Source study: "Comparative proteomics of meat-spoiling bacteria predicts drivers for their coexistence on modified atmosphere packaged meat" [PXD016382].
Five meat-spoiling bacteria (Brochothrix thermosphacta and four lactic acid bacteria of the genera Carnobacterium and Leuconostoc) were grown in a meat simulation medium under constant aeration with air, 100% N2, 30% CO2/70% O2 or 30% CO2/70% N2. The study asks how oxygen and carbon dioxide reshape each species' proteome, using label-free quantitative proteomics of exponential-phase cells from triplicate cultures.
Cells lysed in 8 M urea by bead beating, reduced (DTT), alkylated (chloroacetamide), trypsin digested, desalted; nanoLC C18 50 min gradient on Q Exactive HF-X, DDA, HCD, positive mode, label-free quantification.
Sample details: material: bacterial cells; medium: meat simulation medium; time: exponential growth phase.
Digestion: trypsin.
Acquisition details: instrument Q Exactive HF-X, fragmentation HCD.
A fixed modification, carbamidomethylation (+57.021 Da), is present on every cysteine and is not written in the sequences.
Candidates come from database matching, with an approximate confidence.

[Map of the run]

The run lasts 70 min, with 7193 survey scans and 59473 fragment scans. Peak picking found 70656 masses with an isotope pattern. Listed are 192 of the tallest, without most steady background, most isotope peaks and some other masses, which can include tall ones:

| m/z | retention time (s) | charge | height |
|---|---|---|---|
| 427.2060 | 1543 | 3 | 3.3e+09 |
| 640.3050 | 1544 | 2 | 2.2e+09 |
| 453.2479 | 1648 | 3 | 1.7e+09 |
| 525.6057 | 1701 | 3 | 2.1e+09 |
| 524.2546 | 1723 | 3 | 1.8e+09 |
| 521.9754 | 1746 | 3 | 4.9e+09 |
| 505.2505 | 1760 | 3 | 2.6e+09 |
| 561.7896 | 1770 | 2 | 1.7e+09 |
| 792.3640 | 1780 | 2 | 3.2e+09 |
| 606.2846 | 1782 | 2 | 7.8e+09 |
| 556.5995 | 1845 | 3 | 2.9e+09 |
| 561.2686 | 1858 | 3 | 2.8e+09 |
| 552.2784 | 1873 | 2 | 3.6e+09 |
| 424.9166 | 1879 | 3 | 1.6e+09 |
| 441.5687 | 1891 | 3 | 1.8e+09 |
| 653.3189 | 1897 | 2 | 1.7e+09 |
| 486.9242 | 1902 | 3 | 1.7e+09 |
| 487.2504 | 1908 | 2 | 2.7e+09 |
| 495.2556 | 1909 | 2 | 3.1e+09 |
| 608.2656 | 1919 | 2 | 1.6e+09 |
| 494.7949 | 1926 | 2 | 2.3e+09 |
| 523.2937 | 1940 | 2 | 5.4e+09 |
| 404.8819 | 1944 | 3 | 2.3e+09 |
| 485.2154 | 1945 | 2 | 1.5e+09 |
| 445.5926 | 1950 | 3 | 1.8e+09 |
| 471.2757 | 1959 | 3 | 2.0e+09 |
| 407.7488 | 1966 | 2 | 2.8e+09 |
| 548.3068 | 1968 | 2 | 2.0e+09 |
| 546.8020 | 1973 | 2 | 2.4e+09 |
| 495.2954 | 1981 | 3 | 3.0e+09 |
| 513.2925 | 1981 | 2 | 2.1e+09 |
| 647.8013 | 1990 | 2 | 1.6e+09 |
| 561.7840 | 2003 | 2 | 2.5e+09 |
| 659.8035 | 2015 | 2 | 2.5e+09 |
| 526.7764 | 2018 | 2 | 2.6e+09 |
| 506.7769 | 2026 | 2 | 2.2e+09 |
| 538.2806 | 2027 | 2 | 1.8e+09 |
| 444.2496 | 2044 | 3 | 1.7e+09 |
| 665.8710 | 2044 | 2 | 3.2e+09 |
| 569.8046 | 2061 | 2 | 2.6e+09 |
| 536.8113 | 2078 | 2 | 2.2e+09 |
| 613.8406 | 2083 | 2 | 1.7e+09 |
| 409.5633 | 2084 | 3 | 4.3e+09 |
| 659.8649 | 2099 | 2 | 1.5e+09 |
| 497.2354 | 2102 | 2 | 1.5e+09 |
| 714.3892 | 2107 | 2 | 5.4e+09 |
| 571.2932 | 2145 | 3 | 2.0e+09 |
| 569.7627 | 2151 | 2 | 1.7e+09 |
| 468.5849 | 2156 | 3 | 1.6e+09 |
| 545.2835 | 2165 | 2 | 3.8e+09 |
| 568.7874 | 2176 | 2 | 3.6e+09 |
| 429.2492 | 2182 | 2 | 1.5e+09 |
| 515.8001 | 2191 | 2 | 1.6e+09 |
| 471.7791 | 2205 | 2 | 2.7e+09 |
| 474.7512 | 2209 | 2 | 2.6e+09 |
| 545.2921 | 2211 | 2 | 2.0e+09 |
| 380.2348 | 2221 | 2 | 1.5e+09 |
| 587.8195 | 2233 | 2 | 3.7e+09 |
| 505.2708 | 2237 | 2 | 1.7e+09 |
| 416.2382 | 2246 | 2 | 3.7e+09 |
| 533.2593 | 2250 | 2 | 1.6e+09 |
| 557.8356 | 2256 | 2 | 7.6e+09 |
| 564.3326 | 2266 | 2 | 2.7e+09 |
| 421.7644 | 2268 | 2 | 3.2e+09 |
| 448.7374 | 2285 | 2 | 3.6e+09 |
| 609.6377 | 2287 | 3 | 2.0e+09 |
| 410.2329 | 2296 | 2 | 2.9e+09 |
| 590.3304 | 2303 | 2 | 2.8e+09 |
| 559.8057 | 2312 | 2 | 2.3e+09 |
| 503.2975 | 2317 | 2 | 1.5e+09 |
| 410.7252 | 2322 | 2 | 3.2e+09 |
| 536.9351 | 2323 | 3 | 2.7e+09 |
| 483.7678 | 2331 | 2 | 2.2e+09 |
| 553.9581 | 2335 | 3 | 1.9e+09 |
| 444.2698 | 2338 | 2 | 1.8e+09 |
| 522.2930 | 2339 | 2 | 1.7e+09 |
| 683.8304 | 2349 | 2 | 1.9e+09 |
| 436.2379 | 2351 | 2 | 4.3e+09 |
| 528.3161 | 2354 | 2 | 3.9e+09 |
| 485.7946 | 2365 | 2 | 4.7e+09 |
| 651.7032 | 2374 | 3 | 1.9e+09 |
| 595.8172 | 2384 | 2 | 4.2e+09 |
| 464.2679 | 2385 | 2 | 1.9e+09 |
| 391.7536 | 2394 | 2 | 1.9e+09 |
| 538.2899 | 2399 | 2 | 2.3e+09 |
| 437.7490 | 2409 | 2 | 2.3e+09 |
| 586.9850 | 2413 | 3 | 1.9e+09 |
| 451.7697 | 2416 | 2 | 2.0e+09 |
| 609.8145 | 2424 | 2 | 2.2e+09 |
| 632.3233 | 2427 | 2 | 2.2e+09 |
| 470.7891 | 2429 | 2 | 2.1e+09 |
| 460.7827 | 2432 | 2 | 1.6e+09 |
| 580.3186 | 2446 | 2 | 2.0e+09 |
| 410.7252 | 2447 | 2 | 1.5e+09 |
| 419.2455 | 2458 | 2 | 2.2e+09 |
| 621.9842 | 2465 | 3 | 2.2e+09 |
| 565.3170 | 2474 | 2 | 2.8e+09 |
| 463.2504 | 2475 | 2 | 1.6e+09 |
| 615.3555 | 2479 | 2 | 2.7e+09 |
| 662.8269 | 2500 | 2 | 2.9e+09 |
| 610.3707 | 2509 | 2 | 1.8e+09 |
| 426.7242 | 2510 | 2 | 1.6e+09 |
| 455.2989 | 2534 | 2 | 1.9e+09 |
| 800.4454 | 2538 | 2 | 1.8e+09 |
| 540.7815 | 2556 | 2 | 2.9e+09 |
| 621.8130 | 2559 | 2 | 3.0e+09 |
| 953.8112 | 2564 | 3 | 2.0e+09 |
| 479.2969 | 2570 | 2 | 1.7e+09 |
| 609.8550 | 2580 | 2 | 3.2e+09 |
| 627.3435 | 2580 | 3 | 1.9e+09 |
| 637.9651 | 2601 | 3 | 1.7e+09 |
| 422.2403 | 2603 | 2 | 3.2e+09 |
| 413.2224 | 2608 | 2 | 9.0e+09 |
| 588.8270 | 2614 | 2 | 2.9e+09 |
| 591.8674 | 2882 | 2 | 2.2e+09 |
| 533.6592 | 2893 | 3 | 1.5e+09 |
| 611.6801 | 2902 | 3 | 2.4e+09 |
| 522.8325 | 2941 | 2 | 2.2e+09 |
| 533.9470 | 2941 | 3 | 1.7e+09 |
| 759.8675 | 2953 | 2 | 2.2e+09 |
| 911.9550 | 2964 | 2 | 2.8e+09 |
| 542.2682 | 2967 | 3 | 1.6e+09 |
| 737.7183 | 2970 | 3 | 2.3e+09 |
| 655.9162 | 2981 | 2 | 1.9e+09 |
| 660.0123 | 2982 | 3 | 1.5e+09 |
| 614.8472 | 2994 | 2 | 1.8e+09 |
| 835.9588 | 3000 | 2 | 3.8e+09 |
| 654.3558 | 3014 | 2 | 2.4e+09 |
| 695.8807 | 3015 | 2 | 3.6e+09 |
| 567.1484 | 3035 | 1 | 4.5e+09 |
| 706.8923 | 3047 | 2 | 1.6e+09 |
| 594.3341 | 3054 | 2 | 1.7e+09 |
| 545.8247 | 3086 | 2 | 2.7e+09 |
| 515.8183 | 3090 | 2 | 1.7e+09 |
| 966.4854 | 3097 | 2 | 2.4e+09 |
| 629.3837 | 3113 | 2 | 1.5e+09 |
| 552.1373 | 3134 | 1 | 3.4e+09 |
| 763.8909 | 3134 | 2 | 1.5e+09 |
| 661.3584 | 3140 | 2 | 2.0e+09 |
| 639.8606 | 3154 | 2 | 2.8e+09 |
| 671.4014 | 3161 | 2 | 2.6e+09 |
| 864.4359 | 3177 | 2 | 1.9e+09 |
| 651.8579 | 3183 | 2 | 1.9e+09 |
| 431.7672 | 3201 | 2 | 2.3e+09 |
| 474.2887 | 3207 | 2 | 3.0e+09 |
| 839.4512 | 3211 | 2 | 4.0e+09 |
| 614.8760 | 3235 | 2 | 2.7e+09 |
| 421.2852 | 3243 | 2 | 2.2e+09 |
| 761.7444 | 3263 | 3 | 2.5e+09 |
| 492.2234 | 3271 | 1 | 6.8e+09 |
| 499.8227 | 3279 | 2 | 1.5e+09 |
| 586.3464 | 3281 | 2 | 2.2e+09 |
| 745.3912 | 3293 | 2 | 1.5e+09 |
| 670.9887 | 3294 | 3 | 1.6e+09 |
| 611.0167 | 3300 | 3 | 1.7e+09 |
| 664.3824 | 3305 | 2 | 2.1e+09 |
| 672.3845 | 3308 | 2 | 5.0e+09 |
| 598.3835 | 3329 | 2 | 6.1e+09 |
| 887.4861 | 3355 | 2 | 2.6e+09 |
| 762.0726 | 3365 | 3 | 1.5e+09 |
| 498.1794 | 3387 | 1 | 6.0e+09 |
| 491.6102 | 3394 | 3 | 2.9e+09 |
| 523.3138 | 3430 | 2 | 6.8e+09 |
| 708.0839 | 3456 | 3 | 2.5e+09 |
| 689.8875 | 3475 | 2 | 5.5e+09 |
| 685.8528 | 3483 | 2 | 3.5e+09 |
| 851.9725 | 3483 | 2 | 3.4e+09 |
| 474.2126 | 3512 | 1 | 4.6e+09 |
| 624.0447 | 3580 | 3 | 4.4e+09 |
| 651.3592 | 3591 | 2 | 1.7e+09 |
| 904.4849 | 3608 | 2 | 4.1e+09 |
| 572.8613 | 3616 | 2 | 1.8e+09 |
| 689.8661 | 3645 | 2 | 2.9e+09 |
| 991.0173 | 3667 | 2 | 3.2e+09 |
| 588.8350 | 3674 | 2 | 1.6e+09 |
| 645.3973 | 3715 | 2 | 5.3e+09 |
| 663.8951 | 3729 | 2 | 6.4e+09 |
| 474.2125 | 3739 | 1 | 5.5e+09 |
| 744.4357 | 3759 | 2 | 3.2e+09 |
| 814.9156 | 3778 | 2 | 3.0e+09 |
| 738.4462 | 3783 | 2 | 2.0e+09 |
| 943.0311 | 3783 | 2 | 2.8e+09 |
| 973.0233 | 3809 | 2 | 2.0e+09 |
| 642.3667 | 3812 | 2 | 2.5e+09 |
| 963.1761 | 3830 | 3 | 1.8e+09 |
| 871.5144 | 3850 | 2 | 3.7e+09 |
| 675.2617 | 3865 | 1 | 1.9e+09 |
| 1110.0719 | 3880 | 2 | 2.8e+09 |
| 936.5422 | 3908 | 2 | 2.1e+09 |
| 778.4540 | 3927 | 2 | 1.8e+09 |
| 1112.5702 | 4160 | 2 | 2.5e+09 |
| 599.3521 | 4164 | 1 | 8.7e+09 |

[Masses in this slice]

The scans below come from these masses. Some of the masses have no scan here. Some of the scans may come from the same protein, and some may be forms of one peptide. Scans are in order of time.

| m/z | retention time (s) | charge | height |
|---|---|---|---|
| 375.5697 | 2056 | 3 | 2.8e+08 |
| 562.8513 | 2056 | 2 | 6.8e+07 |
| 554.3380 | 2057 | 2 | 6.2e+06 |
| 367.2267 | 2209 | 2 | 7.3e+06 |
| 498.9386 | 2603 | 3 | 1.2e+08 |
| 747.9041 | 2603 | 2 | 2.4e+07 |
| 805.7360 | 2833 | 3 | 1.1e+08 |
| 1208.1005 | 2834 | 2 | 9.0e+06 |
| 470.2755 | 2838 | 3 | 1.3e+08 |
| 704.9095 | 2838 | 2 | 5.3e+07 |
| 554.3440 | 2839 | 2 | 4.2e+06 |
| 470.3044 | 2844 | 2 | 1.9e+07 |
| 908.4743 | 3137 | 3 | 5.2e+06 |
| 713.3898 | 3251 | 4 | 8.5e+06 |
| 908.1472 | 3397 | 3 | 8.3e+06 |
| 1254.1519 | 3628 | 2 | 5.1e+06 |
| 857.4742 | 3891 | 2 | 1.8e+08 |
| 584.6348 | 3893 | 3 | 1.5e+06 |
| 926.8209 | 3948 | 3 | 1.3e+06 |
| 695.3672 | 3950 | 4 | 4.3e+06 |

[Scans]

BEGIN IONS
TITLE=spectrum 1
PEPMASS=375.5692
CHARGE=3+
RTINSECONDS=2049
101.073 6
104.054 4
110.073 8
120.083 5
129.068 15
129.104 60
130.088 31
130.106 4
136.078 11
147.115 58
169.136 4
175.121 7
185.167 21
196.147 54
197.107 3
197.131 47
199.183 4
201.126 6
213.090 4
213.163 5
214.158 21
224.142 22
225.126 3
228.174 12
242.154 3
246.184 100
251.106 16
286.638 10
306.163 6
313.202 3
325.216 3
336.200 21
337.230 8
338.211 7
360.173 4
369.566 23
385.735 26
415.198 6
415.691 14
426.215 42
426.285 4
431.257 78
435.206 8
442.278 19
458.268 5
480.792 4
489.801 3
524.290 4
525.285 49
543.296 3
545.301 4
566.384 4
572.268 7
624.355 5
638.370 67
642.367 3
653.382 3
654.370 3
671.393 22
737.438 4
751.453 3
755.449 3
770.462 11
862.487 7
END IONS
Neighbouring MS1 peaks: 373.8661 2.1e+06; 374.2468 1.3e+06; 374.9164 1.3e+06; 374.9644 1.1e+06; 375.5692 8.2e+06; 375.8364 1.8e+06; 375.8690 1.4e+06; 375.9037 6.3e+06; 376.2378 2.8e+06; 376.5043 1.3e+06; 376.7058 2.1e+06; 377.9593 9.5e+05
Ions assigned: y1 at 147.115, y2 at 246.184, y4 at 458.268, y6 at 671.393, y6(2+) at 336.200, y7 at 770.462, y7(2+) at 385.735, y8(2+) at 442.278, b2 at 242.154, b9(2+) at 489.801, y1-H2O at 129.104, y1-NH3 at 130.088, y2-H2O at 228.174, y6-H2O at 653.382, y6-NH3 at 654.370, b2-H2O at 224.142, b2-NH3 at 225.126, b3-H2O at 337.230, b3-NH3 at 338.211, b6-H2O(2+) at 325.216, b8-NH3 at 862.487, b8-H2O(2+) at 431.257, b9-H2O(2+) at 480.792, a1 at 101.073, a2 at 214.158, p-H2O(3+) at 369.566, internal-LV-CO at 185.167, internal-PD at 213.090, internal-LV at 213.163, internal-VGR at 313.202, internal-GRPD at 426.215, internal-LVGR at 426.285, y1-H2O 13C at 130.106
Best match: QILVGRPDVK 99%

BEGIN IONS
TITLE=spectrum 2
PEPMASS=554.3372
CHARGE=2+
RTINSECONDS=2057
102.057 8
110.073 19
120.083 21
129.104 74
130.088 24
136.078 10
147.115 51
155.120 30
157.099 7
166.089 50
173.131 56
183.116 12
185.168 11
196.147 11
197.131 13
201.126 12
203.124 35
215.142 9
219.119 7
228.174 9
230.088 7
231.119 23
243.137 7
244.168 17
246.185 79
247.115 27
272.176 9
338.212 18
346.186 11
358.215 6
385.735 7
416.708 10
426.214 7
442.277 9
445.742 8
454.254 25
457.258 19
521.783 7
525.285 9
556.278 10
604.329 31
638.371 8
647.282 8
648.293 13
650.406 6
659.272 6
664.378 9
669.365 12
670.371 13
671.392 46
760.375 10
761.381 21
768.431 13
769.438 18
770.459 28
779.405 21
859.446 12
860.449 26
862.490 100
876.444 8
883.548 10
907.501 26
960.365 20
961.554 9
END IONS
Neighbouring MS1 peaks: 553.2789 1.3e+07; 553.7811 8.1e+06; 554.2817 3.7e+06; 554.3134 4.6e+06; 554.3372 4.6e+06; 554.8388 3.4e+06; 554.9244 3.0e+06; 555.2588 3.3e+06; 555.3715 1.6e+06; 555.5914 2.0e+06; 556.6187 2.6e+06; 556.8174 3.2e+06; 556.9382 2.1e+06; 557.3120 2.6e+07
Against scan 1, the neutral mass is about 17.03 Da lighter. Recurring here: that scan's y1, y2, y6, y7, y7(2+) and y8(2+).
Ions assigned: y1 at 147.115, y2 at 246.185, y6 at 671.392, y7 at 770.459, y7(2+) at 385.735, y8 at 883.548, y8(2+) at 442.277, b3 at 338.212, b6 at 650.406, b8 at 862.490, b9 at 961.554, y1-H2O at 129.104, y1-NH3 at 130.088, y2-H2O at 228.174, a2 at 197.131, internal-GRPD at 426.214
Best match: [Gln->pyro-Glu]-QILVGRPDVK 99%
Further peaks fit a co-eluting peptide: VM[Oxidation]VICENPK (2+), giving y2 at 244.168, b2 at 247.115, b3 at 346.186, y3 at 358.215, y6 at 760.375, y7 at 859.446

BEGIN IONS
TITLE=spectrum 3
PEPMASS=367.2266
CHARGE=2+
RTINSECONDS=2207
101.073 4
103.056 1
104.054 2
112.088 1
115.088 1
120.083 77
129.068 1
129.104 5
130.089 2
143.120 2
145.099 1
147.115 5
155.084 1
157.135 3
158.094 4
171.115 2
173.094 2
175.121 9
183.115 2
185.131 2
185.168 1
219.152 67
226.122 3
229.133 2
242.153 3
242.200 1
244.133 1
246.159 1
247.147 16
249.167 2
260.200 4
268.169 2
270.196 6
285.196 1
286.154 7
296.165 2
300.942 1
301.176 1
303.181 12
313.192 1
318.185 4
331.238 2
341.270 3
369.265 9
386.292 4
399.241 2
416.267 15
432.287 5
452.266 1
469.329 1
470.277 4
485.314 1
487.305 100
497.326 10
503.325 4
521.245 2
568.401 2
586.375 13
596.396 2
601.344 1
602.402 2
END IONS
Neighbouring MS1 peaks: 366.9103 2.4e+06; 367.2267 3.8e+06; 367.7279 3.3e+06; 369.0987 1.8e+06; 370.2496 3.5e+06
Ions assigned: y1 at 175.121, y2 at 246.159, y3 at 303.181, y4 at 416.267, y5 at 487.305, y6 at 586.375, b2 at 247.147, b3 at 318.185, y1-NH3 at 158.094, y3-NH3 at 286.154, y4-NH3 at 399.241, b5-H2O at 470.277, a2 at 219.152, internal-GA-CO at 101.073, internal-GA at 129.068, internal-VA-CO at 143.120, internal-AL-CO at 157.135, internal-VA at 171.115, internal-AL at 185.131, internal-ALG at 242.153, internal-ALGA at 313.192, imm R-NH3 at 112.088, imm F at 120.083
Best match: FVALGAR 99%

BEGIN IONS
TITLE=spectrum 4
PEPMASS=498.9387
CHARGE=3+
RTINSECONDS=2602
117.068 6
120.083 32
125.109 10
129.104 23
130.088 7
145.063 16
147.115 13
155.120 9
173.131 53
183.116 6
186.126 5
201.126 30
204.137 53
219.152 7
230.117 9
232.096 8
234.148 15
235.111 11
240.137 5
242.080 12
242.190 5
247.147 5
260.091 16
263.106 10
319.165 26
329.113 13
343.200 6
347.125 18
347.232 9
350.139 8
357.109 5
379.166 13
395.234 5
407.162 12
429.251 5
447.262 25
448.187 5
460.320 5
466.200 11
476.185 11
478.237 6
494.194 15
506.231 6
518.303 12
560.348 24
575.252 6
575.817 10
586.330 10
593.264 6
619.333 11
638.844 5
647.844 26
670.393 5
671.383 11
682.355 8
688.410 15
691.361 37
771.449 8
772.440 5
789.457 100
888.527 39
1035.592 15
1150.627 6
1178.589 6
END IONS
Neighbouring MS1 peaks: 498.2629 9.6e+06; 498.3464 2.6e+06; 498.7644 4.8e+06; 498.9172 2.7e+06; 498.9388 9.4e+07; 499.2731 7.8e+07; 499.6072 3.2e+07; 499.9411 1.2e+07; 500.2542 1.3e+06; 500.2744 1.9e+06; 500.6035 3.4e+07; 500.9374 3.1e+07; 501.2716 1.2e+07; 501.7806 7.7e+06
Ions assigned: y1 at 147.115, y2 at 204.137, y3 at 319.165, y4 at 447.262, y5 at 560.348, y6 at 688.410, y7 at 789.457, y7(2+) at 395.234, y8 at 888.527, y9 at 1035.592, y9(2+) at 518.303, y10 at 1150.627, y10(2+) at 575.817, y11(2+) at 619.333, y12(2+) at 647.844, y13(2+) at 691.361, b2 at 201.126, y1-H2O at 129.104, y1-NH3 at 130.088, y2-H2O at 186.126, y4-H2O at 429.251, y6-H2O at 670.393, y6-NH3 at 671.383, y7-H2O at 771.449, y12-H2O(2+) at 638.844, y13-H2O(2+) at 682.355, b2-H2O at 183.116, b3-H2O at 240.137, a2 at 173.131, internal-SG-CO at 117.068, internal-SG at 145.063, internal-FV-CO at 219.152, internal-TQ at 230.117, internal-SGS at 232.096, internal-DF-CO at 235.111, internal-GSD-H2O at 242.080, internal-LK at 242.190, internal-FV at 247.147, internal-GSD at 260.091, internal-DF at 263.106, internal-TQL at 343.200, internal-SGSD at 347.125, internal-SDF at 350.139, internal-GSDF at 407.162, imm F at 120.083
Best match: LSGSDFVTQLKDGK 99%

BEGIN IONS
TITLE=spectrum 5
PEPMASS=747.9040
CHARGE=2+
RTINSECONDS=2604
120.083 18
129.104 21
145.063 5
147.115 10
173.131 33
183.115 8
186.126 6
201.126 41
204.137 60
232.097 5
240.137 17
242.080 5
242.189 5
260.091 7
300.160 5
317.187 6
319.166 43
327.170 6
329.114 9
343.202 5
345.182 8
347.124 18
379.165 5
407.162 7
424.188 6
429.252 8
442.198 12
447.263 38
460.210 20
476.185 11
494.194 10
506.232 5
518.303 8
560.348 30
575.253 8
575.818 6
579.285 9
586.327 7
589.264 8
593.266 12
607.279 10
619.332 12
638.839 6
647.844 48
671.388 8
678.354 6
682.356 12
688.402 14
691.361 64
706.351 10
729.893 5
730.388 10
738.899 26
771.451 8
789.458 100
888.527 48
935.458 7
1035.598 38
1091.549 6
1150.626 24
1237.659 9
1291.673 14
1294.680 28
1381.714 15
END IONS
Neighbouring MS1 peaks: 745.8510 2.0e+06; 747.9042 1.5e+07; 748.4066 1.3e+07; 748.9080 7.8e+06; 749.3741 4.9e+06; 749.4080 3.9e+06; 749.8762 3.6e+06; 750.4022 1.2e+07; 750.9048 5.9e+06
The same neutral mass as scan 4, at another charge and at about the same time. Recurring here: scan 4's y8, y9, y9(2+), y10, y10(2+), y11(2+), y12(2+) and y13(2+).
Ions assigned: y1 at 147.115, y2 at 204.137, y3 at 319.166, y4 at 447.263, y5 at 560.348, y6 at 688.402, y7 at 789.458, y8 at 888.527, y9 at 1035.598, y9(2+) at 518.303, y10 at 1150.626, y10(2+) at 575.818, y11 at 1237.659, y11(2+) at 619.332, y12 at 1294.680, y12(2+) at 647.844, y13 at 1381.714, y13(2+) at 691.361, b2 at 201.126, b4 at 345.182, b5 at 460.210, b6 at 607.279, b7 at 706.351, b9 at 935.458, b12 at 1291.673, y1-H2O at 129.104, y2-H2O at 186.126, y4-H2O at 429.252, y6-NH3 at 671.388, y7-H2O at 771.451, y12-H2O(2+) at 638.839, y13-H2O(2+) at 682.356, b2-H2O at 183.115, b3-H2O at 240.137, b4-H2O at 327.170, b5-H2O at 442.198, b6-H2O at 589.264, a2 at 173.131, a4 at 317.187, a6 at 579.285, a7 at 678.354, p-H2O(2+) at 738.899, internal-SG at 145.063, internal-SGS at 232.097, internal-GSD-H2O at 242.080, internal-LK at 242.189, internal-GSD at 260.091, internal-TQL at 343.202, internal-SGSD at 347.124, internal-GSDF at 407.162, imm F at 120.083
Best match: LSGSDFVTQLKDGK 99%

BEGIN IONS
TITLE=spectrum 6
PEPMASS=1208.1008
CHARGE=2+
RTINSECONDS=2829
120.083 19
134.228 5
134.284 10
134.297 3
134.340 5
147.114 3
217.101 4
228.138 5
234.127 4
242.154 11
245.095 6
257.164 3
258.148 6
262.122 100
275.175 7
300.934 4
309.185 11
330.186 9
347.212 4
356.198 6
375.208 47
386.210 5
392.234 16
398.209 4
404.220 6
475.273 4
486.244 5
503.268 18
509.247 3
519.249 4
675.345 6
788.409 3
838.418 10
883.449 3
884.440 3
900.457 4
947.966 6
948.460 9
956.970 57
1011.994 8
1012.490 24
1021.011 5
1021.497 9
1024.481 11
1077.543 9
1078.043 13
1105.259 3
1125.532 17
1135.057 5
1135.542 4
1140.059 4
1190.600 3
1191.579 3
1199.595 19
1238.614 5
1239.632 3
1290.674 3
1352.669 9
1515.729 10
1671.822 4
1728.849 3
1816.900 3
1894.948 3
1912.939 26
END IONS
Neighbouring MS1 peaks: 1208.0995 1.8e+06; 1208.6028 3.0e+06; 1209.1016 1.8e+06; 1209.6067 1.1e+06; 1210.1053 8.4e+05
Ions assigned: y1 at 147.114, y2 at 275.175, y3 at 404.220, y4 at 519.249, y5 at 675.345, y6 at 838.418, y8 at 1024.481, y9 at 1125.532, y10 at 1238.614, y11 at 1352.669, y12 at 1515.729, y14 at 1671.822, y15 at 1728.849, y17 at 1912.939, y17(2+) at 956.970, y19(2+) at 1077.543, b2 at 262.122, b3 at 375.208, b4 at 503.268, b12 at 1290.674, b20(2+) at 1135.057, y2-H2O at 257.164, y2-NH3 at 258.148, y3-H2O at 386.210, y17-H2O(2+) at 947.966, y17-NH3(2+) at 948.460, y18-H2O(2+) at 1011.994, y18-NH3(2+) at 1012.490, b2-NH3 at 245.095, b4-NH3 at 486.244, b9-NH3 at 883.449, a2 at 234.127, a3 at 347.212, a4 at 475.273, p-NH3(2+) at 1199.595, internal-NI at 228.138, internal-IQ at 242.154, internal-NIQ at 356.198, internal-PSGGV at 398.209, imm F at 120.083, y19(2+) 13C at 1078.043
Best match: FNIQPSGGVYNITGEYRDEQK 99%

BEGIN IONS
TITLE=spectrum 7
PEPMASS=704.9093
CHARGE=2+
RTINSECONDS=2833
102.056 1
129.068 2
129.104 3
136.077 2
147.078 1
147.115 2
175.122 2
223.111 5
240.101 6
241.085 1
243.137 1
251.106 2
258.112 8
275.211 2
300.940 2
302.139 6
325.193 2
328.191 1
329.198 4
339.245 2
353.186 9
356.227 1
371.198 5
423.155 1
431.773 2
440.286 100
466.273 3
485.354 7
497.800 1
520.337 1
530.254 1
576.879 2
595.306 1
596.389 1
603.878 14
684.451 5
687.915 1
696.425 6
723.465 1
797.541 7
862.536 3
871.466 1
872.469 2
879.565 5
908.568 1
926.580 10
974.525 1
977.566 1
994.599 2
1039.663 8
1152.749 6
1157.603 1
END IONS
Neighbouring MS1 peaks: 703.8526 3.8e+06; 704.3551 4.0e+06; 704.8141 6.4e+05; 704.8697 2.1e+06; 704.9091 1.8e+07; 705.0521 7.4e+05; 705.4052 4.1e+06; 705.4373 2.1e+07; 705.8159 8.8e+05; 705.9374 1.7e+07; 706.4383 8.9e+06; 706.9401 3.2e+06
Ions assigned: y1 at 175.122, y3 at 329.198, y8 at 879.565, y8(2+) at 440.286, y9 at 994.599, y9(2+) at 497.800, y11(2+) at 603.878, b3 at 302.139, b5 at 530.254, y8-NH3 at 862.536, y8-NH3(2+) at 431.773, y9-NH3 at 977.566, internal-DVL at 328.191
Best match: SDVLDPALLRPGR 99%
Further peaks fit a co-eluting peptide: EQLLELAQPLKK (2+), giving y1 at 147.115, b2 at 258.112, y2 at 275.211, b3 at 371.198, y4 at 485.354, y6 at 684.451, y7 at 797.541, y8 at 926.580, y9 at 1039.663, y10 at 1152.749

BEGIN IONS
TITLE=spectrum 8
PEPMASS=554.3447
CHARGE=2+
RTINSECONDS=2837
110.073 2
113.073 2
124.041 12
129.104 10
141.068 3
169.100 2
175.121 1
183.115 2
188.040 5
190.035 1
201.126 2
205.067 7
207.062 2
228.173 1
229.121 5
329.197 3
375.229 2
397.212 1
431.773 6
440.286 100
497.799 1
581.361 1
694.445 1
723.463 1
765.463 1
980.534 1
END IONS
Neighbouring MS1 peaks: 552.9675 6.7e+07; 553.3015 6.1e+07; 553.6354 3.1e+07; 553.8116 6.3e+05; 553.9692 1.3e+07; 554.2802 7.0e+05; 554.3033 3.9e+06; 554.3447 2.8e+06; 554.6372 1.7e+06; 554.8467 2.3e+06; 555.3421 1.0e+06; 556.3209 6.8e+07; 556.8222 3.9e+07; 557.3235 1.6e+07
Relative to scan 7, the neutral mass is about 301.13 Da lighter. The two peak together, so the shorter may have broken off the longer in the ion source. Recurring here: that scan's y1, y3, y8(2+) and y9(2+). Shifted by that mass: scan 7's b5 to 229.121 (b2 here).
Ions assigned: y1 at 175.121, y3 at 329.197, y8(2+) at 440.286, y9(2+) at 497.799, b2 at 229.121, b4 at 397.212, y5-NH3 at 581.361, y6-NH3 at 694.445, y8-NH3(2+) at 431.773, a2 at 201.126, internal-PA at 169.100
Best match: LDPALLRPGR 99%

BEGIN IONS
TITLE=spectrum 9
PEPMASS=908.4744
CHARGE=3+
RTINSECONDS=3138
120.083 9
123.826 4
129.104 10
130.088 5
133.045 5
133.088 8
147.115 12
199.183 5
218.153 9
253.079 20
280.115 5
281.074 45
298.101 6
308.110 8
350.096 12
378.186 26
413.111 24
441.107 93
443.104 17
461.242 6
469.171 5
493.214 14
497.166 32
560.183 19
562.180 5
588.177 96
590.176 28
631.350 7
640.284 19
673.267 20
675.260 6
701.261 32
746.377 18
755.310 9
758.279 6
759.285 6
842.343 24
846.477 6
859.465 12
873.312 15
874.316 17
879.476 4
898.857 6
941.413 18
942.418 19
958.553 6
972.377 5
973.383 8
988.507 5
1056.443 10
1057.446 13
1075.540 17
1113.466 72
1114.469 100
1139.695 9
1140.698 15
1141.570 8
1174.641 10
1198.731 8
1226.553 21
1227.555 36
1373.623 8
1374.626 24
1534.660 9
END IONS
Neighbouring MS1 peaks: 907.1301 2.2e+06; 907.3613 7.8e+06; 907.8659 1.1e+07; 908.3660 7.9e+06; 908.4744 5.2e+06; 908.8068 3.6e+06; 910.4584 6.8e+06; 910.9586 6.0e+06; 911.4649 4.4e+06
Ions assigned: y1 at 147.115, y4 at 461.242, y6 at 631.350, y7 at 746.377, y8 at 859.465, y9 at 988.507, y10 at 1075.540, b8 at 879.476, y1-H2O at 129.104, y1-NH3 at 130.088, imm F at 120.083
Best match: SKNFTTTVLQNDSIVSEIN[Deamidated]GIAQDK 90%

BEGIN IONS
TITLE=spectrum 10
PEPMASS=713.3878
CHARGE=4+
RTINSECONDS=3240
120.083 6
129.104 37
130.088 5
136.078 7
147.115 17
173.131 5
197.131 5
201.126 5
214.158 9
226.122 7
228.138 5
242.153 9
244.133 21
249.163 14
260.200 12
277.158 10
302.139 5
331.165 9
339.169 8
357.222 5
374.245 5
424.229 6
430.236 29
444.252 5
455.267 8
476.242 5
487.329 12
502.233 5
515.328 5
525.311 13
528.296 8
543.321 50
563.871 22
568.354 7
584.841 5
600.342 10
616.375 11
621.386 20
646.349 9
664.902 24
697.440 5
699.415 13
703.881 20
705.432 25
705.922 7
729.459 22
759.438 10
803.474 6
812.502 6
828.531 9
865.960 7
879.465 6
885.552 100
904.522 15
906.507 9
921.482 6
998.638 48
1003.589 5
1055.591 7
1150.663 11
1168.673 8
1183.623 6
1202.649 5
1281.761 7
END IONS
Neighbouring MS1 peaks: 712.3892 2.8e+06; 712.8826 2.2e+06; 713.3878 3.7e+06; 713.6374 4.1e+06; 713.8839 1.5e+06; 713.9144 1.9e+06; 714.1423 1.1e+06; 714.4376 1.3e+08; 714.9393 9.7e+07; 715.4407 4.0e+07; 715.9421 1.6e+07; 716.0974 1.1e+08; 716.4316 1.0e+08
Against scan 9, this peptide measures about 127.12 Da heavier. Recurring here: that scan's b8 and y1. Moved by the same mass: that scan's y10 to 1202.649 (y11 here).
Ions assigned: y1 at 147.115, y7 at 759.438, y11 at 1202.649, y16(2+) at 865.960, b8 at 879.465, y1-H2O at 129.104, y1-NH3 at 130.088, y17-NH3(2+) at 921.482, imm F at 120.083
Best match: SKNFTTTVLQNDSIVSEINGIAQDKK 60%

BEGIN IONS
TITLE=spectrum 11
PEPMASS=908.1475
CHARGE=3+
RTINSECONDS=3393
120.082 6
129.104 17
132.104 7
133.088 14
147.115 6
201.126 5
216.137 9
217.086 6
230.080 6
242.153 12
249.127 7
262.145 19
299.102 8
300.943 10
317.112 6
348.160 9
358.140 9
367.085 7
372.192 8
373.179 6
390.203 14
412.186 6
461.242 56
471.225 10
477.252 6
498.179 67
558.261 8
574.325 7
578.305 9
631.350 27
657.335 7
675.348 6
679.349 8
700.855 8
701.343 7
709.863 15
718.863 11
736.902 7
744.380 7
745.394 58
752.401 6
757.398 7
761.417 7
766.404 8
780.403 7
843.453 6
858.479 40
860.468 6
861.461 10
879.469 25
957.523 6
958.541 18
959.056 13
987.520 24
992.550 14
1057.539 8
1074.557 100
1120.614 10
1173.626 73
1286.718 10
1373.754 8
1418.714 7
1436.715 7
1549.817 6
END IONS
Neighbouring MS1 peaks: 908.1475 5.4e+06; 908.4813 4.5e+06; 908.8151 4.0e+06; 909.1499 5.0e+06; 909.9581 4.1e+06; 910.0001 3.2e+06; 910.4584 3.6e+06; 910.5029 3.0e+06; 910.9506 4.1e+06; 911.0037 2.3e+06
Relative to scan 9, the neutral mass is about 0.98 Da lighter. Shared peaks include scan 9's b8, y1, y4 and y6. Moved by the same mass: scan 9's y7 to 745.394, y8 to 858.479, y9 to 987.520, y10 to 1074.557.
Ions assigned: y1 at 147.115, y2 at 262.145, y3 at 390.203, y4 at 461.242, y5 at 574.325, y6 at 631.350, y7 at 745.394, y8 at 858.479, y9 at 987.520, y10 at 1074.557, y11 at 1173.626, y12 at 1286.718, y13 at 1373.754, b2 at 216.137, b4 at 477.252, b6 at 679.349, b7 at 780.403, b8 at 879.469, b9 at 992.550, b10 at 1120.614, b12(2+) at 675.348, b13 at 1436.715, b13(2+) at 718.863, b14 at 1549.817, y1-H2O at 129.104, y3-H2O at 372.192, y3-NH3 at 373.179, y10-NH3 at 1057.539, y11-H2O(2+) at 578.305, b8-H2O at 861.461, b13-H2O at 1418.714, b13-H2O(2+) at 709.863, b14-H2O(2+) at 766.404, a7 at 752.401, internal-TV at 201.126, internal-SE at 217.086, internal-ND at 230.080, internal-LQ at 242.153, internal-FT at 249.127, internal-NDS-H2O at 299.102, internal-NDS at 317.112, internal-QND at 358.140, internal-LQND at 471.225, imm F at 120.082
Best match: SKNFTTTVLQNDSIVSEINGIAQDK 99%

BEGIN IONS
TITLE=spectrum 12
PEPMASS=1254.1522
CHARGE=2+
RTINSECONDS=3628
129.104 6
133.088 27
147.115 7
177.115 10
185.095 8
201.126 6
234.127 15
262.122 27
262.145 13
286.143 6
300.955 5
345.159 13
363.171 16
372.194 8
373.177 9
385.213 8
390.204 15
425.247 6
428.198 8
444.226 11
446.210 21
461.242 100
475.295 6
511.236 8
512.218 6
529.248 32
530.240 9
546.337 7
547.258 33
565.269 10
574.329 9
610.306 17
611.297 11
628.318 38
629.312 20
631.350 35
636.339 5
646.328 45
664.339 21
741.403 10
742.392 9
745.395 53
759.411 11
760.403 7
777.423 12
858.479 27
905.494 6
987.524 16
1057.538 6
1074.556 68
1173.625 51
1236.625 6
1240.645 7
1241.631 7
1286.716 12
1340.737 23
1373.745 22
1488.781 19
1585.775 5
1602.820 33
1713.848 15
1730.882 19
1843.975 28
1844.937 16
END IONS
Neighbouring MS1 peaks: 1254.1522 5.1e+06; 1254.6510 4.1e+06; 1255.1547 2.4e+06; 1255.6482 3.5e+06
Compared with scan 11, this peptide measures about 215.13 Da lighter. Recurring here: scan 11's y6, y7, y8, y9, y10, y11, y12 and y13. Shifted by that mass: that scan's b4 to 262.122 (b2 here), b7 to 565.269 (b5 here), b8 to 664.339 (b6 here), b9 to 777.423 (b7 here), b10 to 905.494 (b8 here).
Ions assigned: y1 at 147.115, y2 at 262.145, y3 at 390.204, y4 at 461.242, y5 at 574.329, y6 at 631.350, y7 at 745.395, y8 at 858.479, y9 at 987.524, y10 at 1074.556, y11 at 1173.625, y12 at 1286.716, y13 at 1373.745, y14 at 1488.781, y15 at 1602.820, y16 at 1730.882, y17 at 1843.975, b2 at 262.122, b3 at 363.171, b5 at 565.269, b6 at 664.339, b7 at 777.423, b8 at 905.494, y1-H2O at 129.104, y3-H2O at 372.194, y3-NH3 at 373.177, y10-NH3 at 1057.538, y16-NH3 at 1713.848, b3-H2O at 345.159, b4-H2O at 446.210, b5-H2O at 547.258, b6-H2O at 646.328, b7-H2O at 759.411, b7-NH3 at 760.403, a2 at 234.127, internal-TV at 201.126
Best match: NFTTTVLQNDSIVSEINGIAQDK 99%

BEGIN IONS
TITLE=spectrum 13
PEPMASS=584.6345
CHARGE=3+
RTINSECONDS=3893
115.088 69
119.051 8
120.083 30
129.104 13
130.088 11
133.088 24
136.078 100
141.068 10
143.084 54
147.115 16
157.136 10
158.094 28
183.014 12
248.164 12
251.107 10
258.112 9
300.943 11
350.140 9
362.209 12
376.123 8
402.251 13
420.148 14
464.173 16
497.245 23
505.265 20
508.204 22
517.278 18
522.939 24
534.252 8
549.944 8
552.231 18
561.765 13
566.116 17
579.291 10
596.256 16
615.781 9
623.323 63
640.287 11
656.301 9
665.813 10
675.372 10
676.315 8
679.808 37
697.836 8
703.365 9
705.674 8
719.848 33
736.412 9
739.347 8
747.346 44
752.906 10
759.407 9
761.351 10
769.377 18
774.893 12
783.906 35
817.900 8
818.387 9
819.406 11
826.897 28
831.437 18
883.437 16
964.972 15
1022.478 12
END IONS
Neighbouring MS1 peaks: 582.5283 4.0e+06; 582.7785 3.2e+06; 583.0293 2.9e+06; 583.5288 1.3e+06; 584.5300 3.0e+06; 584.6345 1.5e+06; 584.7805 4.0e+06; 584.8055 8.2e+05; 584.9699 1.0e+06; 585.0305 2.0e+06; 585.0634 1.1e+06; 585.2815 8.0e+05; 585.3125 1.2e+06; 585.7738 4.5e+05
Ions assigned: y4 at 402.251, y5 at 517.278, y7 at 759.407, y14(2+) at 783.906, y14(3+) at 522.939, y14-H2O(2+) at 774.893, a2 at 158.094, imm F at 120.083
Best match: NAPAIIFIDEIDAVGR with a calcium ion in place of two protons (+37.947 Da) (unlocalised) 40%

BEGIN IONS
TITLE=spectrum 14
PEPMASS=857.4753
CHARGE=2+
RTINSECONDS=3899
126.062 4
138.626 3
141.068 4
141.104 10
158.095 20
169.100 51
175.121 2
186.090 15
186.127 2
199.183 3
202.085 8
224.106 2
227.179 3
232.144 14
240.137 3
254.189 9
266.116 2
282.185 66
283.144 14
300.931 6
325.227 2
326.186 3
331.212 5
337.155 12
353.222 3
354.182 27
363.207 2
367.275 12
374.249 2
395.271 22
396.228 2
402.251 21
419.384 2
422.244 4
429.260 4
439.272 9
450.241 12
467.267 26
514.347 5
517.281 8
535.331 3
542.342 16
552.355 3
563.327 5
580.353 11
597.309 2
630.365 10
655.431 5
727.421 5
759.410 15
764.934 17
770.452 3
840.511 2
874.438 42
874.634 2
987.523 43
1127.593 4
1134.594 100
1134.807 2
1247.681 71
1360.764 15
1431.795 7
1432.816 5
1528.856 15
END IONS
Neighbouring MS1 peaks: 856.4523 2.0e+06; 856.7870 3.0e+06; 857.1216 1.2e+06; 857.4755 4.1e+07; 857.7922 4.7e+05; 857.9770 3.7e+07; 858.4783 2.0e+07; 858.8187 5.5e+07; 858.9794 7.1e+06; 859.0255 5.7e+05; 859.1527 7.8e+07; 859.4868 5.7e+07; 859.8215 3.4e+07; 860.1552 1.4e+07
Ions assigned: y1 at 175.121, y2 at 232.144, y3 at 331.212, y4 at 402.251, y5 at 517.281, y6 at 630.365, y7 at 759.410, y8 at 874.438, y9 at 987.523, y10 at 1134.594, y11 at 1247.681, y12 at 1360.764, y13 at 1431.795, y14 at 1528.856, y14(2+) at 764.934, b2 at 186.090, b3 at 283.144, b4 at 354.182, b5 at 467.267, b6 at 580.353, b7 at 727.421, b8 at 840.511, b3-NH3 at 266.116, b4-NH3 at 337.155, b5-NH3 at 450.241, b6-NH3 at 563.327, a2 at 158.095, a4 at 326.186, a5 at 439.272, a6 at 552.355, internal-AP-CO at 141.104, internal-AP at 169.100, internal-II-CO at 199.183, internal-II at 227.179, internal-APA at 240.137, internal-PAI at 282.185, internal-APAI at 353.222, internal-IIF at 374.249, internal-PAII at 395.271, internal-PAIIF at 542.342, internal-PAIIFI at 655.431
Best match: NAPAIIFIDEIDAVGR 99%

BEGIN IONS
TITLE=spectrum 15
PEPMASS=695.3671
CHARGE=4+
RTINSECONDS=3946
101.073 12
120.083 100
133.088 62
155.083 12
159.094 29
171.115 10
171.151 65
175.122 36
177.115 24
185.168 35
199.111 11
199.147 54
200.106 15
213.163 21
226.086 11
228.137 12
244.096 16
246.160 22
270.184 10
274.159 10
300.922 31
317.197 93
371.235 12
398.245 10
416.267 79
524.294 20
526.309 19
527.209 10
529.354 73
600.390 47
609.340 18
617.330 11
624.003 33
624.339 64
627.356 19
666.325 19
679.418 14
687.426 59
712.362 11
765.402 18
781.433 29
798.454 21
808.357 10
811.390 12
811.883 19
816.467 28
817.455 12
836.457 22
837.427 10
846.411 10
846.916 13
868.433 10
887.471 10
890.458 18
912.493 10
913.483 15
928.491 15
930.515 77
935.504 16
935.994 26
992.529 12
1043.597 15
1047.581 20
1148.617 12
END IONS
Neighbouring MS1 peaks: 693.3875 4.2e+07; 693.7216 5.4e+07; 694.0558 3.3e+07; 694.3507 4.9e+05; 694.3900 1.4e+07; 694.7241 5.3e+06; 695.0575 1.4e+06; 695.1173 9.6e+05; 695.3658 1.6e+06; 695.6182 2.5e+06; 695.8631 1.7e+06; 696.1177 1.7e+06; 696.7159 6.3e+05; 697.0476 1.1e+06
Ions assigned: y1 at 175.122, y2 at 246.160, y3 at 317.197, y4 at 416.267, y5 at 529.354, y6 at 600.390, y7 at 687.426, y8 at 816.467, y9 at 930.515, y10 at 1043.597, y17(2+) at 890.458, b2 at 199.147, b3 at 270.184, b4 at 398.245, b5 at 526.309, b6 at 627.356, b8 at 781.433, y8-H2O at 798.454, y9-NH3 at 913.483, b6-H2O at 609.340, a2 at 171.151, internal-PG at 155.083, internal-VA at 171.115, internal-LV-CO at 185.168, internal-TP at 199.111, internal-AQ at 200.106, internal-LV at 213.163, internal-EN-H2O at 226.086, internal-NL at 228.137, internal-EN at 244.096, internal-SALV at 371.235, imm Q at 101.073, imm F at 120.083
Best match: VVAQQTPGFAGADLENLLNESALVAAR, carrying an aluminium ion in place of three protons (+23.958 Da) at an undetermined site 90%

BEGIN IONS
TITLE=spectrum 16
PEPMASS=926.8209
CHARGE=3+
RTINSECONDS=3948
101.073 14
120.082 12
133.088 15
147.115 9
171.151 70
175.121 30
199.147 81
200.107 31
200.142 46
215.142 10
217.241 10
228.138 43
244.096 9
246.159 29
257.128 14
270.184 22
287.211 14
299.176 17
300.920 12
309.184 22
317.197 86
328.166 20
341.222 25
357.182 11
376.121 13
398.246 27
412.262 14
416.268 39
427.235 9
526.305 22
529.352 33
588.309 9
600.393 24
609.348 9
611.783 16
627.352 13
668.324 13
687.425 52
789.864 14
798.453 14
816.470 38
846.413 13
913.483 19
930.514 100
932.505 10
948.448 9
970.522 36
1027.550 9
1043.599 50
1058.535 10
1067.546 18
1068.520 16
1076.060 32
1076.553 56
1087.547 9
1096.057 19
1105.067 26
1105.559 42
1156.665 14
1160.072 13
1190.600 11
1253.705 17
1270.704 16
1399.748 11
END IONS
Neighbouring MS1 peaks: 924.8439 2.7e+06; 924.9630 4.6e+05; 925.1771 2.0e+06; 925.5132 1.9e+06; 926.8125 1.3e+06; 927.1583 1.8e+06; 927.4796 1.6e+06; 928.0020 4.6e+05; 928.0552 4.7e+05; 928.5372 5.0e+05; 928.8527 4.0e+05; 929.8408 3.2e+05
Same neutral mass as scan 15, in a different charge state and at about the same time. A modification may sit on another residue here, which would move the fragments between the two sites. Shared peaks include that scan's y3, y4, y5, y6, y7, y8, y9 and y10.
Ions assigned: y1 at 175.121, y2 at 246.159, y3 at 317.197, y4 at 416.268, y5 at 529.352, y6 at 600.393, y7 at 687.425, y8 at 816.470, y9 at 930.514, y10 at 1043.599, y21(2+) at 1076.553, b2 at 199.147, b3 at 270.184, b4 at 398.246, b5 at 526.305, b6 at 627.352, y8-H2O at 798.453, y9-NH3 at 913.483, y12-NH3 at 1253.705, y21-H2O(2+) at 1067.546, b6-H2O at 609.348, a2 at 171.151, internal-AQ at 200.107, internal-NL-CO at 200.142, internal-NL at 228.138, internal-NE at 244.096, internal-QQ at 257.128, internal-VAQ at 299.176, internal-AQQ at 328.166, internal-NLL at 341.222, internal-LNE at 357.182, internal-VAQQ at 427.235, imm Q at 101.073, imm F at 120.082
Best match: VVAQQTPGFAGADLENLLNESALVAAR with an aluminium ion in place of three protons (+23.958 Da) (unlocalised) 90%

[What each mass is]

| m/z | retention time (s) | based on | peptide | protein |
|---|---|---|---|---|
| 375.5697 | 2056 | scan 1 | QILVGRPDVK | ftsH |
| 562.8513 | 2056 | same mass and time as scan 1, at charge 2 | QILVGRPDVK | ftsH |
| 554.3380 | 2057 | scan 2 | [Gln->pyro-Glu]-QILVGRPDVK | ftsH |
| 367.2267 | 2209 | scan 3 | FVALGAR | ftsH |
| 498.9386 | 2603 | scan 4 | LSGSDFVTQLKDGK | ftsH |
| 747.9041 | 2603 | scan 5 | LSGSDFVTQLKDGK | ftsH |
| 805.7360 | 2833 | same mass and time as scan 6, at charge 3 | FNIQPSGGVYNITGEYRDEQK | ftsH |
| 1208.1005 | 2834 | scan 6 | FNIQPSGGVYNITGEYRDEQK | ftsH |
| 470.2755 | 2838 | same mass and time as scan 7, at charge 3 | SDVLDPALLRPGR | ftsH |
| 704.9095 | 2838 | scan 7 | SDVLDPALLRPGR | ftsH |
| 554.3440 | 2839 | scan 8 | LDPALLRPGR | ftsH |
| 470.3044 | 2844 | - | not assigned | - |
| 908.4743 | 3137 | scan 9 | SKNFTTTVLQNDSIVSEIN[Deamidated]GIAQDK | ftsH |
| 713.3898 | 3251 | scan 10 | SKNFTTTVLQNDSIVSEINGIAQDKK (uncertain) | ftsH, if the peptide is right |
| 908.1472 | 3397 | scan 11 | SKNFTTTVLQNDSIVSEINGIAQDK | ftsH |
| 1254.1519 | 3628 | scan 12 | NFTTTVLQNDSIVSEINGIAQDK | ftsH |
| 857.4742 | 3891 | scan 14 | NAPAIIFIDEIDAVGR | ftsH |
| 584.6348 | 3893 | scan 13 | NAPAIIFIDEIDAVGR, carrying a calcium ion in place of two protons (+37.947 Da) at an undetermined site (only a guess) | ftsH, if the peptide is right |
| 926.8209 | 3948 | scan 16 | VVAQQTPGFAGADLENLLNESALVAAR and an aluminium ion in place of three protons (+23.958 Da), position not fixed by the fragments | ftsH |
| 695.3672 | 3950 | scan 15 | VVAQQTPGFAGADLENLLNESALVAAR + an aluminium ion in place of three protons (+23.958 Da) (site open) | ftsH |

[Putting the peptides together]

- Scans 1, 2, 3, 4, 5, 6, 7, 8, 9, 11, 12, 14, 15 and 16: 10 peptides of ATP-dependent zinc metalloprotease FtsH (ftsH, A0A4R9CGJ7). These scans cover residues 39-52, 56-76, 94-118, 214-220, 280-295, 337-349, 353-362 and 385-411 of its 724 residues. Scans 10 and 13 may belong here too.